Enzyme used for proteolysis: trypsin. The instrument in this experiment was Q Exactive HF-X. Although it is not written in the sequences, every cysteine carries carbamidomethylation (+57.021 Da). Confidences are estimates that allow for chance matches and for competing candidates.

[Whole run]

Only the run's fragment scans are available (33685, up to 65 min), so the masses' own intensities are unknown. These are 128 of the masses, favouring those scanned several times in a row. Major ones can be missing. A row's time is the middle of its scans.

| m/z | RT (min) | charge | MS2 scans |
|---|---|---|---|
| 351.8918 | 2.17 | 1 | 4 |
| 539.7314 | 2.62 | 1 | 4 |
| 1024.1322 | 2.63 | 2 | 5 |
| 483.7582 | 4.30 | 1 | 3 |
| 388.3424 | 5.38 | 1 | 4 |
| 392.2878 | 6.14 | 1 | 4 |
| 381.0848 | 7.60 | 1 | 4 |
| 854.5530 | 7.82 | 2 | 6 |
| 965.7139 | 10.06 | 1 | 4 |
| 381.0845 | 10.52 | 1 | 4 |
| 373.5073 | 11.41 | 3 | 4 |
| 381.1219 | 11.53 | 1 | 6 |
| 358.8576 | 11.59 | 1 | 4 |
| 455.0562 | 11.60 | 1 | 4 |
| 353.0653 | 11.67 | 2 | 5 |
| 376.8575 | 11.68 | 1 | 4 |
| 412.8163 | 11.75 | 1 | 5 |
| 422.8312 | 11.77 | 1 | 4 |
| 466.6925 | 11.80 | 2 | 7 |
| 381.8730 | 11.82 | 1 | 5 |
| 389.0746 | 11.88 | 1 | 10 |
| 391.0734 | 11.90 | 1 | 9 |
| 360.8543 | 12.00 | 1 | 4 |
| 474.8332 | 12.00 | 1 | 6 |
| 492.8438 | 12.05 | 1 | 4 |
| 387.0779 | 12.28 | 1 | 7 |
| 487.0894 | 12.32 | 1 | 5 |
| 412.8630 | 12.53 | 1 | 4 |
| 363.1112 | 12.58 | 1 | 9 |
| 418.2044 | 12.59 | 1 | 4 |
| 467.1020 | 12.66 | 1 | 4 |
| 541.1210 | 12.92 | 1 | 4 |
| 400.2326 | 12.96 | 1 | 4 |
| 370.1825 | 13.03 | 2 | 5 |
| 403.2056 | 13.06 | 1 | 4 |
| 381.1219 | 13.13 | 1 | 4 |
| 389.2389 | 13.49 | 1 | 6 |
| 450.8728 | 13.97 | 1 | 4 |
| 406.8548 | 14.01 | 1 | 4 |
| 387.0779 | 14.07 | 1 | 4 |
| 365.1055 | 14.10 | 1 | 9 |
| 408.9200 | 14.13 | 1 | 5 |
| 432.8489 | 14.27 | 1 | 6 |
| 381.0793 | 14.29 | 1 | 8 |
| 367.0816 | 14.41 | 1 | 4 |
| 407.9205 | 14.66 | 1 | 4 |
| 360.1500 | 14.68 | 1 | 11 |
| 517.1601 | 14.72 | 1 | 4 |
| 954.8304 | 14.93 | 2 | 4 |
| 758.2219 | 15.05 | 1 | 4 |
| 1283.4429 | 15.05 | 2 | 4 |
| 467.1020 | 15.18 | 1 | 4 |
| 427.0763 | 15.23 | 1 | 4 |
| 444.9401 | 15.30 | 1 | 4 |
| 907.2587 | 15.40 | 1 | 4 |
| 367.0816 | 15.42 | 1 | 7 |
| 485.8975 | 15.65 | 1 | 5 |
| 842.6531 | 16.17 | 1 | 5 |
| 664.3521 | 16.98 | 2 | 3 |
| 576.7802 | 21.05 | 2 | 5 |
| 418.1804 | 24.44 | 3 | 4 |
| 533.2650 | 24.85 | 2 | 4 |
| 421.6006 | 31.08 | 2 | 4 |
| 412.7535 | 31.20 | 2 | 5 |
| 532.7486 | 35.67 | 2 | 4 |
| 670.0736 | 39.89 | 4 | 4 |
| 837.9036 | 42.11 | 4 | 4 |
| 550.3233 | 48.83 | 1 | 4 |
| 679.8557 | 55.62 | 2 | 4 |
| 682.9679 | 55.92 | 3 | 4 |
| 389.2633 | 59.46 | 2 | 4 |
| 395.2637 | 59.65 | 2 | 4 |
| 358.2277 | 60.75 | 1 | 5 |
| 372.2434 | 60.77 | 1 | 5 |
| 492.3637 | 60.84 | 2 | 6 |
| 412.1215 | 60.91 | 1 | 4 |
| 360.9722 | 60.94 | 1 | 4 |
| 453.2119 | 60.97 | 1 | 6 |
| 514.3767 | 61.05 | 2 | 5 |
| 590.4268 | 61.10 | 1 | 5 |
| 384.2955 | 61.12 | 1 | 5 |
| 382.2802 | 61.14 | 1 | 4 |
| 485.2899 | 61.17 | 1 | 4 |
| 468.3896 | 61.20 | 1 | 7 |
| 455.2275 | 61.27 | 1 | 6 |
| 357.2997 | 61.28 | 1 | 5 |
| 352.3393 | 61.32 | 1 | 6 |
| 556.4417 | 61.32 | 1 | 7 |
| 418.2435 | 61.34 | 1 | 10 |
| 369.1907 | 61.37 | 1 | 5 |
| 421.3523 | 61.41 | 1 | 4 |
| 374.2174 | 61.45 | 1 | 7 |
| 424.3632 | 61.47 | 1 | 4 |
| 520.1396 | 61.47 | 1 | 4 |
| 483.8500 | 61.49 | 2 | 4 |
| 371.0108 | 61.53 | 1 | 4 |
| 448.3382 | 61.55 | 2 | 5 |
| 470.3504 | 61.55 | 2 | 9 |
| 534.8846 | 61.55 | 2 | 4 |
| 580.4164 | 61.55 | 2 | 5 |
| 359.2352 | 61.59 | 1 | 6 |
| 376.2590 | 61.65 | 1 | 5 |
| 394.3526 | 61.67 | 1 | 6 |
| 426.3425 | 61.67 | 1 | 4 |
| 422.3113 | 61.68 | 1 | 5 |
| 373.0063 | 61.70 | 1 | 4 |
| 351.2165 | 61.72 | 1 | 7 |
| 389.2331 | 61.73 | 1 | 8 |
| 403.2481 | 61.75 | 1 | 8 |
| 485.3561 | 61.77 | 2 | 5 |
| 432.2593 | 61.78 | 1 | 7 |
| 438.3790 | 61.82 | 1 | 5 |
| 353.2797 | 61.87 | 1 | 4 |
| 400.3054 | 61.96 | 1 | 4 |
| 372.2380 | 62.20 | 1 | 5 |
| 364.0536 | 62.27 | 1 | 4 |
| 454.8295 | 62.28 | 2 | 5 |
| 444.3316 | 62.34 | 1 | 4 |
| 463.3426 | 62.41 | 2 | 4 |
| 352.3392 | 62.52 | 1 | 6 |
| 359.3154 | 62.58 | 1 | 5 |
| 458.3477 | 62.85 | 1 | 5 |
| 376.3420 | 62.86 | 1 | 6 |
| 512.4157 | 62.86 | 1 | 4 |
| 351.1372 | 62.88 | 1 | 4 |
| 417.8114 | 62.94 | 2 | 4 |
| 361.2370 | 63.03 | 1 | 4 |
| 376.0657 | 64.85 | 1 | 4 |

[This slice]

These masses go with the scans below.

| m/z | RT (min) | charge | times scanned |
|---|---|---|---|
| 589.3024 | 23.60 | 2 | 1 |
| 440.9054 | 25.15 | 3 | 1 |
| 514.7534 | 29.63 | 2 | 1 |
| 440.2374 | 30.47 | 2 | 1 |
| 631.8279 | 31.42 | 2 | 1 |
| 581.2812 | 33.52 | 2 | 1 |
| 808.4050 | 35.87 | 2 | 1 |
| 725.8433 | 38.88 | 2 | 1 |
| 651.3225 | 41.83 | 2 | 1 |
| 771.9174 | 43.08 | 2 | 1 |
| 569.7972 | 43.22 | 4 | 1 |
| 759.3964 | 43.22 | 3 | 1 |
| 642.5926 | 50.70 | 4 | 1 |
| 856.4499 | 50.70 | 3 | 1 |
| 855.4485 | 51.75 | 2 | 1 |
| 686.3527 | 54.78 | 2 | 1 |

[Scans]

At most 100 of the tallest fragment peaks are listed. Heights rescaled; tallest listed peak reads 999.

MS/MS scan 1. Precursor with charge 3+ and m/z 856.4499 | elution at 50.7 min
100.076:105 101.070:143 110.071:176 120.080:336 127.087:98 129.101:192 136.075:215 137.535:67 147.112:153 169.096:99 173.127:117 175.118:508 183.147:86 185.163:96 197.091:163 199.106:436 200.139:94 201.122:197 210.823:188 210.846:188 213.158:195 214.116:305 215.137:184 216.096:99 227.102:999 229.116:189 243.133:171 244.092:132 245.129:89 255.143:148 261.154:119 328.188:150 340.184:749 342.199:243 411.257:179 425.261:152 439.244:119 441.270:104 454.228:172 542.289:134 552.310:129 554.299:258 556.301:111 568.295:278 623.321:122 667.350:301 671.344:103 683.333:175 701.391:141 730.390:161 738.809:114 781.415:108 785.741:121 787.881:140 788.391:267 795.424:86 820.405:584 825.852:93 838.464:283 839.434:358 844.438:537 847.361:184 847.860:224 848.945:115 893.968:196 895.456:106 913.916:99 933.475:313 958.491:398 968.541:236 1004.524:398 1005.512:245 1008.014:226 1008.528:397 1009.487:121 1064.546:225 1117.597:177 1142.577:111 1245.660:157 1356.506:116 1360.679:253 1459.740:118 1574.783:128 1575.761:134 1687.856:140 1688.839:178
Annotated peaks: 175.118 = y1 +R | 425.261 = y3 +HL | 554.299 = y4 +E | 683.333 = y5 +E | 820.405 = y6 +H | 933.475 = y7 +I | 1004.524 = y8 +A | 1117.597 = y9 +L | 1245.660 = y10 +Q | 623.321 = y10 2+ | 1360.679 = y11 +D | 1459.740 = y12 +V | 730.390 = y12 2+ | 1574.783 = y13 +D | 787.881 = y13 2+ | 1687.856 = y14 +L | 844.438 = y14 2+ | 893.968 = y15 2+ +V | 958.491 = y16 2+ +E | 1008.014 = y17 2+ +V | 1064.546 = y18 2+ +L | 214.116 = b2 +VN | 781.415 = b7 | 197.091 = b2-NH3 | 340.184 = internal PEL | 342.199 = internal ELV | 441.270 = internal LVEV | 454.228 = internal NPEL | 568.295 = internal PELVE | 101.070 = immonium Q | 110.071 = immonium H
Candidate sequences:
1. VNPELVEVLDVDQLAIHEEHLR (0.99)

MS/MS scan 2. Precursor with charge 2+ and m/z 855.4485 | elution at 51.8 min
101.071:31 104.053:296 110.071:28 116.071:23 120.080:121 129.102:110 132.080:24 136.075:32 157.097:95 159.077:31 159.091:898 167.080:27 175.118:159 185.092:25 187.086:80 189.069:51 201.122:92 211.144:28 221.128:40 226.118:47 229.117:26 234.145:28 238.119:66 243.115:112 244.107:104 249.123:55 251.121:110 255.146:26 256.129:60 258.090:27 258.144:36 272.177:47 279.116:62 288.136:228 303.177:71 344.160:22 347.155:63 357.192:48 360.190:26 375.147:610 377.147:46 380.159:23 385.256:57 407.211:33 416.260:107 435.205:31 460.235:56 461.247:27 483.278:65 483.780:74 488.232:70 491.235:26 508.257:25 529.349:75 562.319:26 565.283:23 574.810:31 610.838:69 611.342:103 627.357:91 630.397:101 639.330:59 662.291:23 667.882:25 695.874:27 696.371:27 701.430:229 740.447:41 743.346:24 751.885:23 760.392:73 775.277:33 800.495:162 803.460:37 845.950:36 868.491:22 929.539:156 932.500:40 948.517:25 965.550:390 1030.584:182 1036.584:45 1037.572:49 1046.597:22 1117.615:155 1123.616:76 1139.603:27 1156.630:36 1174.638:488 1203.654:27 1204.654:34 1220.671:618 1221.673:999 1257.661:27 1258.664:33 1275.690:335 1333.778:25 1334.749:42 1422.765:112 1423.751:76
Annotated peaks: 175.118 = y1 +R | 385.256 = y3 +PL | 627.357 = y6 +GAN | 740.447 = y7 +L | 868.491 = y8 +Q | 965.550 = y9 +P | 483.278 = y9 2+ | 1036.584 = y10 +A | 1123.616 = y11 +S | 562.319 = y11 2+ | 1220.671 = y12 +P | 610.838 = y12 2+ | 189.069 = b2 +MG | 375.147 = b3 +W | 488.232 = b4 +L | 743.346 = b7 +PSA | 948.517 = y9-NH3 | 1203.654 = y12-NH3 | 347.155 = a3 | 460.235 = a4 | 845.950 = precursor-NH3 2+ | 238.119 = internal PSA-H2O | 256.129 = internal PSA | 357.192 = internal GWL | 101.071 = immonium Q | 104.053 = immonium M | 159.091 = immonium W | 483.780 = y9 2+ 13C | 611.342 = y12 2+ 13C | 1204.654 = y12-NH3 13C | 1221.673 = y12 13C
Candidate sequences:
1. MGWLPSAPQLGANPLR with an M+2 precursor (0.90)

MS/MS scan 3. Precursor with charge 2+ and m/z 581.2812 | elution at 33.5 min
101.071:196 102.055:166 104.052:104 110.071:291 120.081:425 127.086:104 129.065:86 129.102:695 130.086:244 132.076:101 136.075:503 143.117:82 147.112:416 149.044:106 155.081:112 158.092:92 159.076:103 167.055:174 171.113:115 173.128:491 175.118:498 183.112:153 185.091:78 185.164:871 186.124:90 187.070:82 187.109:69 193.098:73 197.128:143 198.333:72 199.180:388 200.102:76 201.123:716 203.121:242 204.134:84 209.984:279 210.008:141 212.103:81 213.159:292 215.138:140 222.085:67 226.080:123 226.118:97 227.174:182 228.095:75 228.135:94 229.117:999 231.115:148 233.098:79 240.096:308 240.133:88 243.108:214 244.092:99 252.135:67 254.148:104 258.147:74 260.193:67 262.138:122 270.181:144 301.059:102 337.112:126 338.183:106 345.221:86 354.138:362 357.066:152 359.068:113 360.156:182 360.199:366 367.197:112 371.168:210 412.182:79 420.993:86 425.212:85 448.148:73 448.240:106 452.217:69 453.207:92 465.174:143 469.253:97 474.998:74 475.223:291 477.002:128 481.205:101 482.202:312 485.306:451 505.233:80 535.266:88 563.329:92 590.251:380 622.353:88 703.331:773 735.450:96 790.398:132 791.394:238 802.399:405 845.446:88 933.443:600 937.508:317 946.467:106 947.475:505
Annotated peaks: 175.118 = y1 +R | 360.199 = y3 +GQ | 475.223 = y4 +D | 590.251 = y5 +D | 703.331 = y6 +L | 802.399 = y7 +V | 933.443 = y8 +M | 229.117 = b2 +VE | 360.156 = b3 +M | 158.092 = y1-NH3 | 201.123 = a2 | 101.071 = immonium Q | 102.055 = immonium E | 104.052 = immonium M
Candidate sequences:
1. VEMVLDDGQR (0.99)

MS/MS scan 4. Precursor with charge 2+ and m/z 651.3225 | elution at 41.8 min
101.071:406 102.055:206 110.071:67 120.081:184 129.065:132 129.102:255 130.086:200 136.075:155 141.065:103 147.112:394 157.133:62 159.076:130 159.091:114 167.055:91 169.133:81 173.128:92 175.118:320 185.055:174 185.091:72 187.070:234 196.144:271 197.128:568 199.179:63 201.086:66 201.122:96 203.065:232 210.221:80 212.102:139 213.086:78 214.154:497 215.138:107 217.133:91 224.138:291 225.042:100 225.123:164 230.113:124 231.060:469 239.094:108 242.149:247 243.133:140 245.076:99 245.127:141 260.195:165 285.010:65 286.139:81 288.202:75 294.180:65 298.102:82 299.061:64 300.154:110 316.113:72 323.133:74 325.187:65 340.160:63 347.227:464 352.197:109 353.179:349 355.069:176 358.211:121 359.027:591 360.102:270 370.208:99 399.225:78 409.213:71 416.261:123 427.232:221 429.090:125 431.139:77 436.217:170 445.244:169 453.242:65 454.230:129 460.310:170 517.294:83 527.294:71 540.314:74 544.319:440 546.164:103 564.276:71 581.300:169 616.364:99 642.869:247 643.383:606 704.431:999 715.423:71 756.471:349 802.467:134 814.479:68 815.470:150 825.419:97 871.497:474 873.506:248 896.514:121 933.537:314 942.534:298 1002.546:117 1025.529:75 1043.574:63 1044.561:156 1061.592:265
Annotated peaks: 175.118 = y1 +R | 288.202 = y2 +L | 416.261 = y3 +Q | 544.319 = y4 +Q | 643.383 = y5 +V | 756.471 = y6 +L | 871.497 = y7 +D | 942.534 = y8 +A | 231.060 = b2 +DD | 360.102 = b3 +E | 431.139 = b4 +A | 546.164 = b5 +D | 527.294 = y4-NH3 | 203.065 = a2 | 298.102 = internal DEA-H2O | 300.154 = internal ADL | 316.113 = internal DEA | 399.225 = internal ADLV | 101.071 = immonium Q | 102.055 = immonium E
Candidate sequences:
1. DDEADLVQQLR (0.99)
Probably co-isolated: QLQTQPFISIK (2+, m/z 651.87): 147.112 = y1 | 242.149 = b2 | 260.195 = y2 | 347.227 = y3 | 370.208 = b3 | 460.310 = y4 | 704.431 = y6 | 933.537 = y8 | 1061.592 = y9

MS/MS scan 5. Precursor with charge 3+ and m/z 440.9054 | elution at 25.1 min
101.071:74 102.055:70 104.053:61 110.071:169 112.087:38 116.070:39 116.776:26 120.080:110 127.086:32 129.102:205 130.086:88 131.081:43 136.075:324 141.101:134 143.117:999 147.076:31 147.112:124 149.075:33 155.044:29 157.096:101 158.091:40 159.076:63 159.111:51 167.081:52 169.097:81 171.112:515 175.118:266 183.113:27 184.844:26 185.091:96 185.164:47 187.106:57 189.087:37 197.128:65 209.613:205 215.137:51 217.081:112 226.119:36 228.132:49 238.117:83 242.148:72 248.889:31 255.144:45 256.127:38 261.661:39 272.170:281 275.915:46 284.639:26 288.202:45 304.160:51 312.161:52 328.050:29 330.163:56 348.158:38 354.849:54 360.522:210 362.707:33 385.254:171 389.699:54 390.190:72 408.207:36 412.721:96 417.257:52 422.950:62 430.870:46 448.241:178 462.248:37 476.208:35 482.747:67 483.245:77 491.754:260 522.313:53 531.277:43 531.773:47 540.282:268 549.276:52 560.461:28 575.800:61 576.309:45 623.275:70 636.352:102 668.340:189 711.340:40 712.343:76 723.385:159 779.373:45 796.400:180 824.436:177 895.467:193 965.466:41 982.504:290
Annotated peaks: 175.118 = y1 +R | 272.170 = y2 +P | 385.254 = y3 +L | 522.313 = y4 +H | 261.661 = y4 2+ | 636.352 = y5 +N | 723.385 = y6 +S | 824.436 = y7 +T | 412.721 = y7 2+ | 895.467 = y8 +A | 448.241 = y8 2+ | 982.504 = y9 +S | 491.754 = y9 2+ | 540.282 = y10 2+ +P | 360.522 = y10 3+ | 575.800 = y11 2+ +A | 171.112 = b2 +GI | 242.148 = b3 +A | 158.091 = y1-NH3 | 255.144 = y2-NH3 | 965.466 = y9-NH3 | 482.747 = y9-H2O 2+ | 483.245 = y9-NH3 2+ | 531.277 = y10-H2O 2+ | 531.773 = y10-NH3 2+ | 143.117 = a2 | 131.081 = internal SA-CO | 141.101 = internal AP-CO | 157.096 = internal PS-CO | 159.076 = internal SA | 167.081 = internal PS-H2O | 169.097 = internal AP | 185.091 = internal PS | 189.087 = internal TS | 238.117 = internal APS-H2O | 256.127 = internal APS | 110.071 = immonium H | 112.087 = immonium R-NH3
Candidate sequences:
1. GIAPSATSNHLPR (0.99)

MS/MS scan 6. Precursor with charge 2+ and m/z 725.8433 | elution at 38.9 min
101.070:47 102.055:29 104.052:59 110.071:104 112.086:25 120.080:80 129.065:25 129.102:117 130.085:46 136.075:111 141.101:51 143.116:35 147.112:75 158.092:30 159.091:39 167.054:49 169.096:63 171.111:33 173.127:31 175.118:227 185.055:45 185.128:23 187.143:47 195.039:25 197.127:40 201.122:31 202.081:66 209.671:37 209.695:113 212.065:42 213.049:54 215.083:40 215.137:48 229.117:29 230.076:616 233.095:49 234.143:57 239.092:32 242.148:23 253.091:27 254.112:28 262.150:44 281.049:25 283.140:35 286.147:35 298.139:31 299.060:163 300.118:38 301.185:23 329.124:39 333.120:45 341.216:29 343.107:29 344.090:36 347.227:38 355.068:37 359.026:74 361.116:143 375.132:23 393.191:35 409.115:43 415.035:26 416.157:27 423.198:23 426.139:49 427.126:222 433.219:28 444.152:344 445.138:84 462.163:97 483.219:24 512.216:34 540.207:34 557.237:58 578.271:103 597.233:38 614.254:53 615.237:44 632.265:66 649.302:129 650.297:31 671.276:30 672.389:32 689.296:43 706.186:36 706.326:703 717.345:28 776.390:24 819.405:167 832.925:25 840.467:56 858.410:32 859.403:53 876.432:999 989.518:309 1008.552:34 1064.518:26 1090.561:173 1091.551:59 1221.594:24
Annotated peaks: 175.118 = y1 +R | 262.150 = y2 +S | 393.191 = y3 +M | 578.271 = y5 +GQ | 649.302 = y6 +A | 706.326 = y7 +G | 819.405 = y8 +I | 876.432 = y9 +G | 989.518 = y10 +I | 1090.561 = y11 +T | 1221.594 = y12 +M | 230.076 = b2 +DN | 361.116 = b3 +M | 462.163 = b4 +T | 632.265 = b6 +IG | 158.092 = y1-NH3 | 689.296 = y7-NH3 | 859.403 = y9-NH3 | 212.065 = b2-H2O | 213.049 = b2-NH3 | 343.107 = b3-H2O | 344.090 = b3-NH3 | 444.152 = b4-H2O | 445.138 = b4-NH3 | 557.237 = b5-H2O | 614.254 = b6-H2O | 615.237 = b6-NH3 | 202.081 = a2 | 333.120 = a3 | 129.065 = internal GA | 143.116 = internal IG-CO | 171.111 = internal IG | 187.143 = internal TI-CO | 197.127 = internal TI-H2O | 215.083 = internal MT-H2O | 215.137 = internal TI | 233.095 = internal MT | 242.148 = internal IGA | 341.216 = internal IGIG | 101.070 = immonium Q | 104.052 = immonium M | 112.086 = immonium R-NH3
Candidate sequences:
1. DNMTIGIGAGQMSR (0.99)

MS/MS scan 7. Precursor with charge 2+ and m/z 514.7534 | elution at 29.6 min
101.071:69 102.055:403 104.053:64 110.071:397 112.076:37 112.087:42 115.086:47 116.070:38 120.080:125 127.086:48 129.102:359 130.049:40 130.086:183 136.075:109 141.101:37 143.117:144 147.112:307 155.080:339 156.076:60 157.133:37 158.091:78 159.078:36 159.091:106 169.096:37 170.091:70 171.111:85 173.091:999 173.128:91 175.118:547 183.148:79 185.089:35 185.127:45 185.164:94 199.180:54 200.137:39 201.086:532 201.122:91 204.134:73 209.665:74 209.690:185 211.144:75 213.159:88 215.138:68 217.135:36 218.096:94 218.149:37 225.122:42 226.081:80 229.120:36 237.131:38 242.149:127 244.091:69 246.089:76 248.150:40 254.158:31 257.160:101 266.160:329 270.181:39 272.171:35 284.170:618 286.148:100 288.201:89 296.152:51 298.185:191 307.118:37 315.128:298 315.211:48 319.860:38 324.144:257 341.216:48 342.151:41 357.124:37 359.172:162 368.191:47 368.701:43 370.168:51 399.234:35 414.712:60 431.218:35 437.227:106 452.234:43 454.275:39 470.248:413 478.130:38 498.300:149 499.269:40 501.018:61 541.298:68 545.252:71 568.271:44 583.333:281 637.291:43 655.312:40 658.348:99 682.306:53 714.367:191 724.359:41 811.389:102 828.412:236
Annotated peaks: 147.112 = y1 +K | 284.170 = y2 +H | 470.248 = y3 +W | 583.333 = y4 +L | 714.367 = y5 +M | 828.412 = y6 +N | 414.712 = y6 2+ | 201.086 = b2 +AE | 315.128 = b3 +N | 129.102 = y1-H2O | 130.086 = y1-NH3 | 266.160 = y2-H2O | 452.234 = y3-H2O | 811.389 = y6-NH3 | 173.091 = a2 | 359.172 = internal NML | 437.227 = internal LWH | 545.252 = internal NMLW | 102.055 = immonium E | 104.053 = immonium M | 110.071 = immonium H | 159.091 = immonium W
Candidate sequences:
1. AENMLWHK (0.99)

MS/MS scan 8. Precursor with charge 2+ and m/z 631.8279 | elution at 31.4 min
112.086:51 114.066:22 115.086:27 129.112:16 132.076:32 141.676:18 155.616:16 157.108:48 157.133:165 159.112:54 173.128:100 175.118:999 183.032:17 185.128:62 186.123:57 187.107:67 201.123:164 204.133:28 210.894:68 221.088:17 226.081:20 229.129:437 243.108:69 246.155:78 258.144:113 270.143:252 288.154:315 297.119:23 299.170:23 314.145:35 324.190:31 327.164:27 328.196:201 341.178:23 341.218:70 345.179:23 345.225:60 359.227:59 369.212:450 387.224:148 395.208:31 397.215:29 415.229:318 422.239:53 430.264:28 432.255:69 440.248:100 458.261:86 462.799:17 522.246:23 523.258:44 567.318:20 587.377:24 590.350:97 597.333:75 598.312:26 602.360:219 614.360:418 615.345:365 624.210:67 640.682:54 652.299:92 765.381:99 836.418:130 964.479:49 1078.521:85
Annotated peaks: 175.118 = y1 +R | 395.208 = y3 +GY | 523.258 = y4 +Q | 652.299 = y5 +E | 765.381 = y6 +L | 836.418 = y7 +A | 964.479 = y8 +Q | 1078.521 = y9 +N | 185.128 = b2 +AI | 299.170 = b3 +N | 157.108 = y1-H2O | 157.133 = a2 | 314.145 = internal NQA | 112.086 = immonium R-NH3 | 129.112 = immonium R
Candidate sequences:
1. AINQALEQGYR (0.99)

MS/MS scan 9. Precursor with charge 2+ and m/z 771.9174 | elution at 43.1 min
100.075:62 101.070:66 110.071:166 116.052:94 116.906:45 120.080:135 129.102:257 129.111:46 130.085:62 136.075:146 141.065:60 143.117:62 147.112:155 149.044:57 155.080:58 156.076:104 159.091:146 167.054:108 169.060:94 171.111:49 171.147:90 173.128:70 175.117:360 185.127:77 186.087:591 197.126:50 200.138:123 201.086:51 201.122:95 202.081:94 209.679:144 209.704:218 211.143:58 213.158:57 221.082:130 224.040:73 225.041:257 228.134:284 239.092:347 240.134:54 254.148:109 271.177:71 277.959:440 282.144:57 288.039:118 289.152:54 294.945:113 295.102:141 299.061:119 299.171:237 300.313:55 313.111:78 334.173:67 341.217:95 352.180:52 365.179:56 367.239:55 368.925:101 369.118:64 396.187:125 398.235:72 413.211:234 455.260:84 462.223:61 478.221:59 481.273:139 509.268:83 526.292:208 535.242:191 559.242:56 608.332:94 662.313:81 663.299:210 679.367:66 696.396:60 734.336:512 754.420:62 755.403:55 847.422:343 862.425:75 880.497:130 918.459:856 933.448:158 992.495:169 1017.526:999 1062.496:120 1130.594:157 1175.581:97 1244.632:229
Annotated peaks: 175.117 = y1 +R | 478.221 = y4 +SSE | 535.242 = y5 +G | 663.299 = y6 +Q | 734.336 = y7 +A | 847.422 = y8 +I | 918.459 = y9 +A | 1017.526 = y10 +V | 509.268 = y10 2+ | 1130.594 = y11 +I | 1244.632 = y12 +N | 679.367 = y13 2+ +I | 186.087 = b2 +AN | 299.171 = b3 +I | 413.211 = b4 +N | 526.292 = b5 +I | 696.396 = b7 +VA | 169.060 = b2-NH3 | 282.144 = b3-NH3 | 396.187 = b4-NH3 | 608.332 = b6-NH3 | 271.177 = a3 | 143.117 = internal VA-CO | 171.111 = internal VA | 185.127 = internal AI | 200.138 = internal NI-CO | 213.158 = internal IV | 228.134 = internal NI | 341.217 = internal INI | 398.235 = internal NIVA | 455.260 = internal NINI | 101.070 = immonium Q | 129.111 = immonium R
Candidate sequences:
1. ANINIVAIAQGSSER (0.99)

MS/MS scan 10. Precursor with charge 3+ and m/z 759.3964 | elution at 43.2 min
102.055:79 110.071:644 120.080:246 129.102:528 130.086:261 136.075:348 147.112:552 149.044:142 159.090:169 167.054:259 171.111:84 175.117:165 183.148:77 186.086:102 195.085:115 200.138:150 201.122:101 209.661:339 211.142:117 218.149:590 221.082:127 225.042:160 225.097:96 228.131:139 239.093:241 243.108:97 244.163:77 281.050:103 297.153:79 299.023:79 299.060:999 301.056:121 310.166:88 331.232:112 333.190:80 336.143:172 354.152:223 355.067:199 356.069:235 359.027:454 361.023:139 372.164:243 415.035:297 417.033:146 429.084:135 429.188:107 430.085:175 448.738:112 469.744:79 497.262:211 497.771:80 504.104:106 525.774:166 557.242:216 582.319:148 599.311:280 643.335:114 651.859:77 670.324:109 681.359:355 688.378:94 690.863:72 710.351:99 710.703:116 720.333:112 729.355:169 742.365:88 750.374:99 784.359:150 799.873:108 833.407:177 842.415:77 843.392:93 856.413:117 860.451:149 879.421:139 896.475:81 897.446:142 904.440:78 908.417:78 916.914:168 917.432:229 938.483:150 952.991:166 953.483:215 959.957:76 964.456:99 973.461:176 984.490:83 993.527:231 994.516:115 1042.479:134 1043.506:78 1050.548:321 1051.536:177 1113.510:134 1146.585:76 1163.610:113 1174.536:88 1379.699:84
Annotated peaks: 147.112 = y1 +K | 218.149 = y2 +A | 331.232 = y3 +L | 688.378 = y6 +DEL | 896.475 = y8 +HA | 448.738 = y8 2+ | 993.527 = y9 +P | 497.262 = y9 2+ | 1050.548 = y10 +G | 525.774 = y10 2+ | 1163.610 = y11 +L | 582.319 = y11 2+ | 1379.699 = y13 +SE | 860.451 = y16 2+ +INL | 952.991 = y18 2+ +GQ | 372.164 = b3 +FSH | 429.188 = b4 +G | 557.242 = b5 +Q | 670.324 = b6 +I | 784.359 = b7 +N | 897.446 = b8 +L | 984.490 = b9 +S | 1113.510 = b10 +E | 916.914 = b17 2+ | 973.461 = b18 2+ +L | 129.102 = y1-H2O | 130.086 = y1-NH3 | 200.138 = y2-H2O | 201.122 = y2-NH3 | 1146.585 = y11-NH3 | 681.359 = y13-H2O 2+ | 354.152 = b3-H2O | 879.421 = b8-H2O | 750.374 = b14-H2O 2+ | 843.392 = b16-H2O 2+ | 908.417 = b17-NH3 2+ | 964.456 = b18-H2O 2+ | 102.055 = immonium E | 110.071 = immonium H | 120.080 = immonium F
Candidate sequences:
1. FSHGQINLSELGPHADELLAK (0.99)

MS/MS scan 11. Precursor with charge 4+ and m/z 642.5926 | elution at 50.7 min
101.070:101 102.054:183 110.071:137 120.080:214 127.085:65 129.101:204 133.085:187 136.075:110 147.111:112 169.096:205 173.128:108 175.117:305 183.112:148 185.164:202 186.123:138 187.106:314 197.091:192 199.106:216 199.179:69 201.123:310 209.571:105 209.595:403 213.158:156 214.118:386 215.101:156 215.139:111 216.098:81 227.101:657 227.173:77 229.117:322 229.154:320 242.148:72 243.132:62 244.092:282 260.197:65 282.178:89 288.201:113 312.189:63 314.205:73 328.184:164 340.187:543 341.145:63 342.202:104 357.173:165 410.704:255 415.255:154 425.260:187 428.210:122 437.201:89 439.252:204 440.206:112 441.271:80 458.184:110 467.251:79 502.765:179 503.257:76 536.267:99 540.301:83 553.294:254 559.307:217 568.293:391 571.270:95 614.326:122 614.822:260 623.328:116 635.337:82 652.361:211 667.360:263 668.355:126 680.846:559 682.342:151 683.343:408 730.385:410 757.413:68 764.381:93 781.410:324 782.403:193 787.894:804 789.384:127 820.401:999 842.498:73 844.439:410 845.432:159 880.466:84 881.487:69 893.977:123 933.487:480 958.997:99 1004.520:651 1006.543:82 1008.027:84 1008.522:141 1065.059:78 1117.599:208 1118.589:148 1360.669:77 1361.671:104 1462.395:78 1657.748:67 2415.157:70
The same neutral mass as scan 1, at another charge and at about the same time. Shared peaks include scan 1's y9, y10 2+, y11, y12 2+, y13 2+, y14 2+, y15 2+ and y17 2+.
Annotated peaks: 175.117 = y1 +R | 288.201 = y2 +L | 425.260 = y3 +H | 683.343 = y5 +EE | 820.401 = y6 +H | 410.704 = y6 2+ | 933.487 = y7 +I | 467.251 = y7 2+ | 1004.520 = y8 +A | 502.765 = y8 2+ | 1117.599 = y9 +L | 559.307 = y9 2+ | 623.328 = y10 2+ +Q | 1360.669 = y11 +D | 680.846 = y11 2+ | 730.385 = y12 2+ +V | 787.894 = y13 2+ +D | 844.439 = y14 2+ +L | 893.977 = y15 2+ +V | 1008.027 = y17 2+ +VE | 214.118 = b2 +VN | 440.206 = b4 +PE | 553.294 = b5 +L | 652.361 = b6 +V | 781.410 = b7 +E | 880.466 = b8 +V | 614.326 = y10-H2O 2+ | 614.822 = y10-NH3 2+ | 197.091 = b2-NH3 | 536.267 = b5-NH3 | 635.337 = b6-NH3 | 764.381 = b7-NH3 | 186.123 = a2 | 185.164 = internal LV-CO | 187.106 = internal DV-CO | 199.106 = internal PE-CO | 201.123 = internal VE-CO | 213.158 = internal LV | 215.101 = internal DV | 215.139 = internal EL-CO | 216.098 = internal DQ-CO | 227.101 = internal PE | 229.117 = internal VE | 242.148 = internal QL | 243.132 = internal EL | 244.092 = internal DQ | 328.184 = internal VEV | 340.187 = internal PEL | 341.145 = internal NPE | 342.202 = internal ELV | 357.173 = internal DQL | 428.210 = internal DQLA | 439.252 = internal PELV | 441.271 = internal LVEV | 458.184 = internal DVDQ | 568.293 = internal PELVE | 667.360 = internal PELVEV | 101.070 = immonium Q | 102.054 = immonium E | 110.071 = immonium H | 1008.522 = y17 2+ 13C | 1361.671 = y11 13C
Candidate sequences:
1. VNPELVEVLDVDQLAIHEEHLR (0.99)

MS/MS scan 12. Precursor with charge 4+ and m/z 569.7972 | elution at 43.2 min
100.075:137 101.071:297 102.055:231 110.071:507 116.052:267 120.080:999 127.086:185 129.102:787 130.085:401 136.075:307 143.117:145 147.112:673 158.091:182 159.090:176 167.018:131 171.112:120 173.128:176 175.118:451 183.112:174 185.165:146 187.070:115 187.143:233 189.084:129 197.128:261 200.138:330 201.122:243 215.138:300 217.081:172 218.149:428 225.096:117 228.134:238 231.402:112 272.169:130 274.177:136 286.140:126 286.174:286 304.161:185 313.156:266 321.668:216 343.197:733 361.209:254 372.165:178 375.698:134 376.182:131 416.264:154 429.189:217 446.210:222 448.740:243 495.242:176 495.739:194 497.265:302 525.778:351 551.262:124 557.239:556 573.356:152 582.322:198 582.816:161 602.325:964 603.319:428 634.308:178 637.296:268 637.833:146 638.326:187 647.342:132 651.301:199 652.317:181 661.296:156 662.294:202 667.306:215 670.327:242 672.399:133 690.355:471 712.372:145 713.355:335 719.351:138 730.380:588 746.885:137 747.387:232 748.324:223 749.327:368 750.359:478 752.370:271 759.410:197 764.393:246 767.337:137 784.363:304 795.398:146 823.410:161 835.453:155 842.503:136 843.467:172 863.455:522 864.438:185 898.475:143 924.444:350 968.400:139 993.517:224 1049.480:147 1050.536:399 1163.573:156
The same neutral mass as scan 10, in a different charge state and at about the same time. The peaks in common include that scan's y1, y2, y8 2+, y9, y9 2+, y10, y10 2+ and y11 2+.
Annotated peaks: 147.112 = y1 +K | 218.149 = y2 +A | 573.356 = y5 +ELL | 759.410 = y7 +AD | 448.740 = y8 2+ +H | 993.517 = y9 +P | 497.265 = y9 2+ | 1050.536 = y10 +G | 525.778 = y10 2+ | 582.322 = y11 2+ +L | 690.355 = y13 2+ +SE | 746.885 = y14 2+ +L | 372.165 = b3 +FSH | 429.189 = b4 +G | 557.239 = b5 +Q | 670.327 = b6 +I | 784.363 = b7 +N | 129.102 = y1-H2O | 130.085 = y1-NH3 | 200.138 = y2-H2O | 201.122 = y2-NH3 | 637.833 = y12-H2O 2+ | 638.326 = y12-NH3 2+ | 795.398 = y15-NH3 2+ | 652.317 = b6-H2O | 767.337 = b7-NH3 | 750.359 = b14-H2O 2+ | 101.071 = immonium Q | 102.055 = immonium E | 110.071 = immonium H | 120.080 = immonium F | 747.387 = y14 2+ 13C
Candidate sequences:
1. FSHGQINLSELGPHADELLAK (0.99)

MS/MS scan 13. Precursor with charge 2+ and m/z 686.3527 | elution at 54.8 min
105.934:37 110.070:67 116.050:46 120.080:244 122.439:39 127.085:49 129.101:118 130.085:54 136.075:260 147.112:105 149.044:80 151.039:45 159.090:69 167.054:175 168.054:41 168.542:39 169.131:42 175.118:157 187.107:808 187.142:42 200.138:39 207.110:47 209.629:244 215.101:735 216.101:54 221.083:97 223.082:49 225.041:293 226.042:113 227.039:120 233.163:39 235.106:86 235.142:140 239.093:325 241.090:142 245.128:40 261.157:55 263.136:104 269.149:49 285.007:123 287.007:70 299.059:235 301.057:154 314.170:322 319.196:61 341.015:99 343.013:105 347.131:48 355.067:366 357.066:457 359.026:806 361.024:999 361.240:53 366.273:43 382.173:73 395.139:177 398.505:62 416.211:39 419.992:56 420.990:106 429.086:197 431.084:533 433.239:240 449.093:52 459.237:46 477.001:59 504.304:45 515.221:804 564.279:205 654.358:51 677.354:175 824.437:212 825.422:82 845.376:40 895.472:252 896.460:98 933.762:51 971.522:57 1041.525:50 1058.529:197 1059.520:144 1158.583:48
Annotated peaks: 147.112 = y1 +K | 319.196 = y3 +TA | 433.239 = y4 +N | 564.279 = y5 +M | 677.354 = y6 +L | 824.437 = y7 +F | 895.472 = y8 +A | 1058.529 = y9 +Y | 215.101 = b2 +DV | 314.170 = b3 +V | 129.101 = y1-H2O | 130.085 = y1-NH3 | 200.138 = y2-H2O | 416.211 = y4-NH3 | 187.107 = a2 | 382.173 = internal YAF | 120.080 = immonium F | 136.075 = immonium Y
Candidate sequences:
1. DVVYAFLMNTAK (0.99)

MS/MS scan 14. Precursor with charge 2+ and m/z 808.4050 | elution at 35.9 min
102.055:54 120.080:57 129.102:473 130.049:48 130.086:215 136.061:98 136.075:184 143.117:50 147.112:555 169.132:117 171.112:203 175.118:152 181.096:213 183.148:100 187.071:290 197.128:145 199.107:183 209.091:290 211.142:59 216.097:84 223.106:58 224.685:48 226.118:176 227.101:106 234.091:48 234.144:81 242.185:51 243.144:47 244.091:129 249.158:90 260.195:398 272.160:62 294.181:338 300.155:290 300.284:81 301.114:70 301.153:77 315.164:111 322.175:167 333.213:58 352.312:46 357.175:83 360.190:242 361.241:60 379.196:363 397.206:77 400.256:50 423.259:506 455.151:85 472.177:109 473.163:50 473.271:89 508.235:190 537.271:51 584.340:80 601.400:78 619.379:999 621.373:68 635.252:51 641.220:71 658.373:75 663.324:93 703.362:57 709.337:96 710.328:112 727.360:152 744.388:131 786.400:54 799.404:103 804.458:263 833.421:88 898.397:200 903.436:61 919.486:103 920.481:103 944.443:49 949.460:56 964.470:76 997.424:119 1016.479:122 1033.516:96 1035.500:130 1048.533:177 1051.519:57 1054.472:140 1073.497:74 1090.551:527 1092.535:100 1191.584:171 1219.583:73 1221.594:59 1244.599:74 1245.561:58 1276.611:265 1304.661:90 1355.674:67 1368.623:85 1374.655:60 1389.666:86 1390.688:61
Annotated peaks: 147.112 = y1 +K | 260.195 = y2 +L | 423.259 = y3 +Y | 619.379 = y5 +PV | 804.458 = y7 +GQ | 919.486 = y8 +D | 1033.516 = y9 +N | 1090.551 = y10 +G | 1219.583 = y11 +E | 1276.611 = y12 +G | 227.101 = b2 +EP | 397.206 = b4 +LG | 997.424 = b10 | 129.102 = y1-H2O | 130.086 = y1-NH3 | 242.185 = y2-H2O | 537.271 = y10-NH3 2+ | 209.091 = b2-H2O | 322.175 = b3-H2O | 379.196 = b4-H2O | 508.235 = b5-H2O | 102.055 = a1 | 199.107 = a2 | 143.117 = internal LG-CO | 169.132 = internal PV-CO | 171.112 = internal LG | 183.148 = internal PL-CO | 187.071 = internal GE | 197.128 = internal PV | 211.142 = internal PL | 226.118 = internal QP | 244.091 = internal GEG | 300.155 = internal LGE | 301.114 = internal EGN | 357.175 = internal LGEG | 360.190 = internal PVY | 473.271 = internal PVYL | 136.075 = immonium Y | 920.481 = y8 13C
Candidate sequences:
1. EPLGEGNDGQPVYLK (0.99)

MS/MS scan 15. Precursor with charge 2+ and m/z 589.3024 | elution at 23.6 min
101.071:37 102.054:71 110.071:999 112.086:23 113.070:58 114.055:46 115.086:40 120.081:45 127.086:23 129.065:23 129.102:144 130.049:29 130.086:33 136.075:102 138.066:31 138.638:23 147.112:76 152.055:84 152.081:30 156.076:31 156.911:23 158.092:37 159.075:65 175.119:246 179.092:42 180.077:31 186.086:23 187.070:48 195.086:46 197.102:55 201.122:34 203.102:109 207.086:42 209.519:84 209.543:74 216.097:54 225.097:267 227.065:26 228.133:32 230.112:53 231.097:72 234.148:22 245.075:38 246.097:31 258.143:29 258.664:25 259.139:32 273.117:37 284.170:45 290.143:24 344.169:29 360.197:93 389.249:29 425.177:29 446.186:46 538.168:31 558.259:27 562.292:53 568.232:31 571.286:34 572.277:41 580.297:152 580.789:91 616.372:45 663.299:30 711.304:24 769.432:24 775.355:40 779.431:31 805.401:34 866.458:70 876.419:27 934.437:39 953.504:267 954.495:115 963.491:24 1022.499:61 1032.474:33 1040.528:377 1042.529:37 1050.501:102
Annotated peaks: 175.119 = y1 +R | 389.249 = y3 +LT | 616.372 = y5 +QV | 779.431 = y6 +Y | 866.458 = y7 +S | 953.504 = y8 +S | 1040.528 = y9 +S | 225.097 = b2 +HS | 158.092 = y1-NH3 | 259.139 = y2-NH3 | 207.086 = b2-H2O | 197.102 = a2 | 580.297 = precursor-H2O 2+ | 580.789 = precursor-NH3 2+ | 228.133 = internal QV | 101.071 = immonium Q | 110.071 = immonium H | 112.086 = immonium R-NH3 | 136.075 = immonium Y
Candidate sequences:
1. HSSSYQVLTR (0.99)

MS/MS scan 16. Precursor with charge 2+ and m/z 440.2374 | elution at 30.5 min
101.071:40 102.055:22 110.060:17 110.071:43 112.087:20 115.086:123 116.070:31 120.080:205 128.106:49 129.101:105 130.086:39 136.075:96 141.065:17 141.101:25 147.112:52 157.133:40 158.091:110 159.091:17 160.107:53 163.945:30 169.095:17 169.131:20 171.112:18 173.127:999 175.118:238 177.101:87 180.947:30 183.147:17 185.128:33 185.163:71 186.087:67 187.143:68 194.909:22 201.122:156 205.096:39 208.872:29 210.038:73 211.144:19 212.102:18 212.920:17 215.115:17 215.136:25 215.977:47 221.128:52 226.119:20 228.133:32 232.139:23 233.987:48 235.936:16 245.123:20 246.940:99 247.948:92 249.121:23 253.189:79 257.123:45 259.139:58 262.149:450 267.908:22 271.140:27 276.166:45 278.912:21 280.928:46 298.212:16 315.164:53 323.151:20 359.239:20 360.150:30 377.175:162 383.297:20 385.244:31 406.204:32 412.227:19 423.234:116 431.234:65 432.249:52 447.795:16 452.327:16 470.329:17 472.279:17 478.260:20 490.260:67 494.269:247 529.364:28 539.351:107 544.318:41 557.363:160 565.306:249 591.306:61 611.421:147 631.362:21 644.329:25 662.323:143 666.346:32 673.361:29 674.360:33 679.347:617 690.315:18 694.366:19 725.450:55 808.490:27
Annotated peaks: 175.118 = y1 +R | 276.166 = y2 +T | 423.234 = y3 +F | 494.269 = y4 +A | 565.306 = y5 +A | 679.347 = y6 +N | 201.122 = b2 +SL | 315.164 = b3 +N | 158.091 = y1-NH3 | 259.139 = y2-NH3 | 406.204 = y3-NH3 | 662.323 = y6-NH3 | 173.127 = a2 | 431.234 = precursor-H2O 2+ | 186.087 = internal NA | 221.128 = internal FT-CO | 228.133 = internal LN | 249.121 = internal FT | 257.123 = internal NAA | 112.087 = immonium R-NH3 | 120.080 = immonium F
Candidate sequences:
1. SLNAAFTR (0.99)

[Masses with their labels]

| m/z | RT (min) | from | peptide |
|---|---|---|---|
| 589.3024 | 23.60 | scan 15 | HSSSYQVLTR |
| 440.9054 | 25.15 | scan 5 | GIAPSATSNHLPR |
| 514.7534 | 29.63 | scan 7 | AENMLWHK |
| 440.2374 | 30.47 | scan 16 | SLNAAFTR |
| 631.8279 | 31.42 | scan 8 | AINQALEQGYR |
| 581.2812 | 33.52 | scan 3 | VEMVLDDGQR |
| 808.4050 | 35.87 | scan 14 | EPLGEGNDGQPVYLK |
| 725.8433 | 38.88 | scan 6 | DNMTIGIGAGQMSR |
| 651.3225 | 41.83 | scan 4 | DDEADLVQQLR |
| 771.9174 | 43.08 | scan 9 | ANINIVAIAQGSSER |
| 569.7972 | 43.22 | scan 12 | FSHGQINLSELGPHADELLAK |
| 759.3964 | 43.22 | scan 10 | FSHGQINLSELGPHADELLAK |
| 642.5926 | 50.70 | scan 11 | VNPELVEVLDVDQLAIHEEHLR |
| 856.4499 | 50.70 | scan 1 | VNPELVEVLDVDQLAIHEEHLR |
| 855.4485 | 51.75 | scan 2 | MGWLPSAPQLGANPLR with an M+2 precursor |
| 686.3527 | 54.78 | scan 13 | DVVYAFLMNTAK |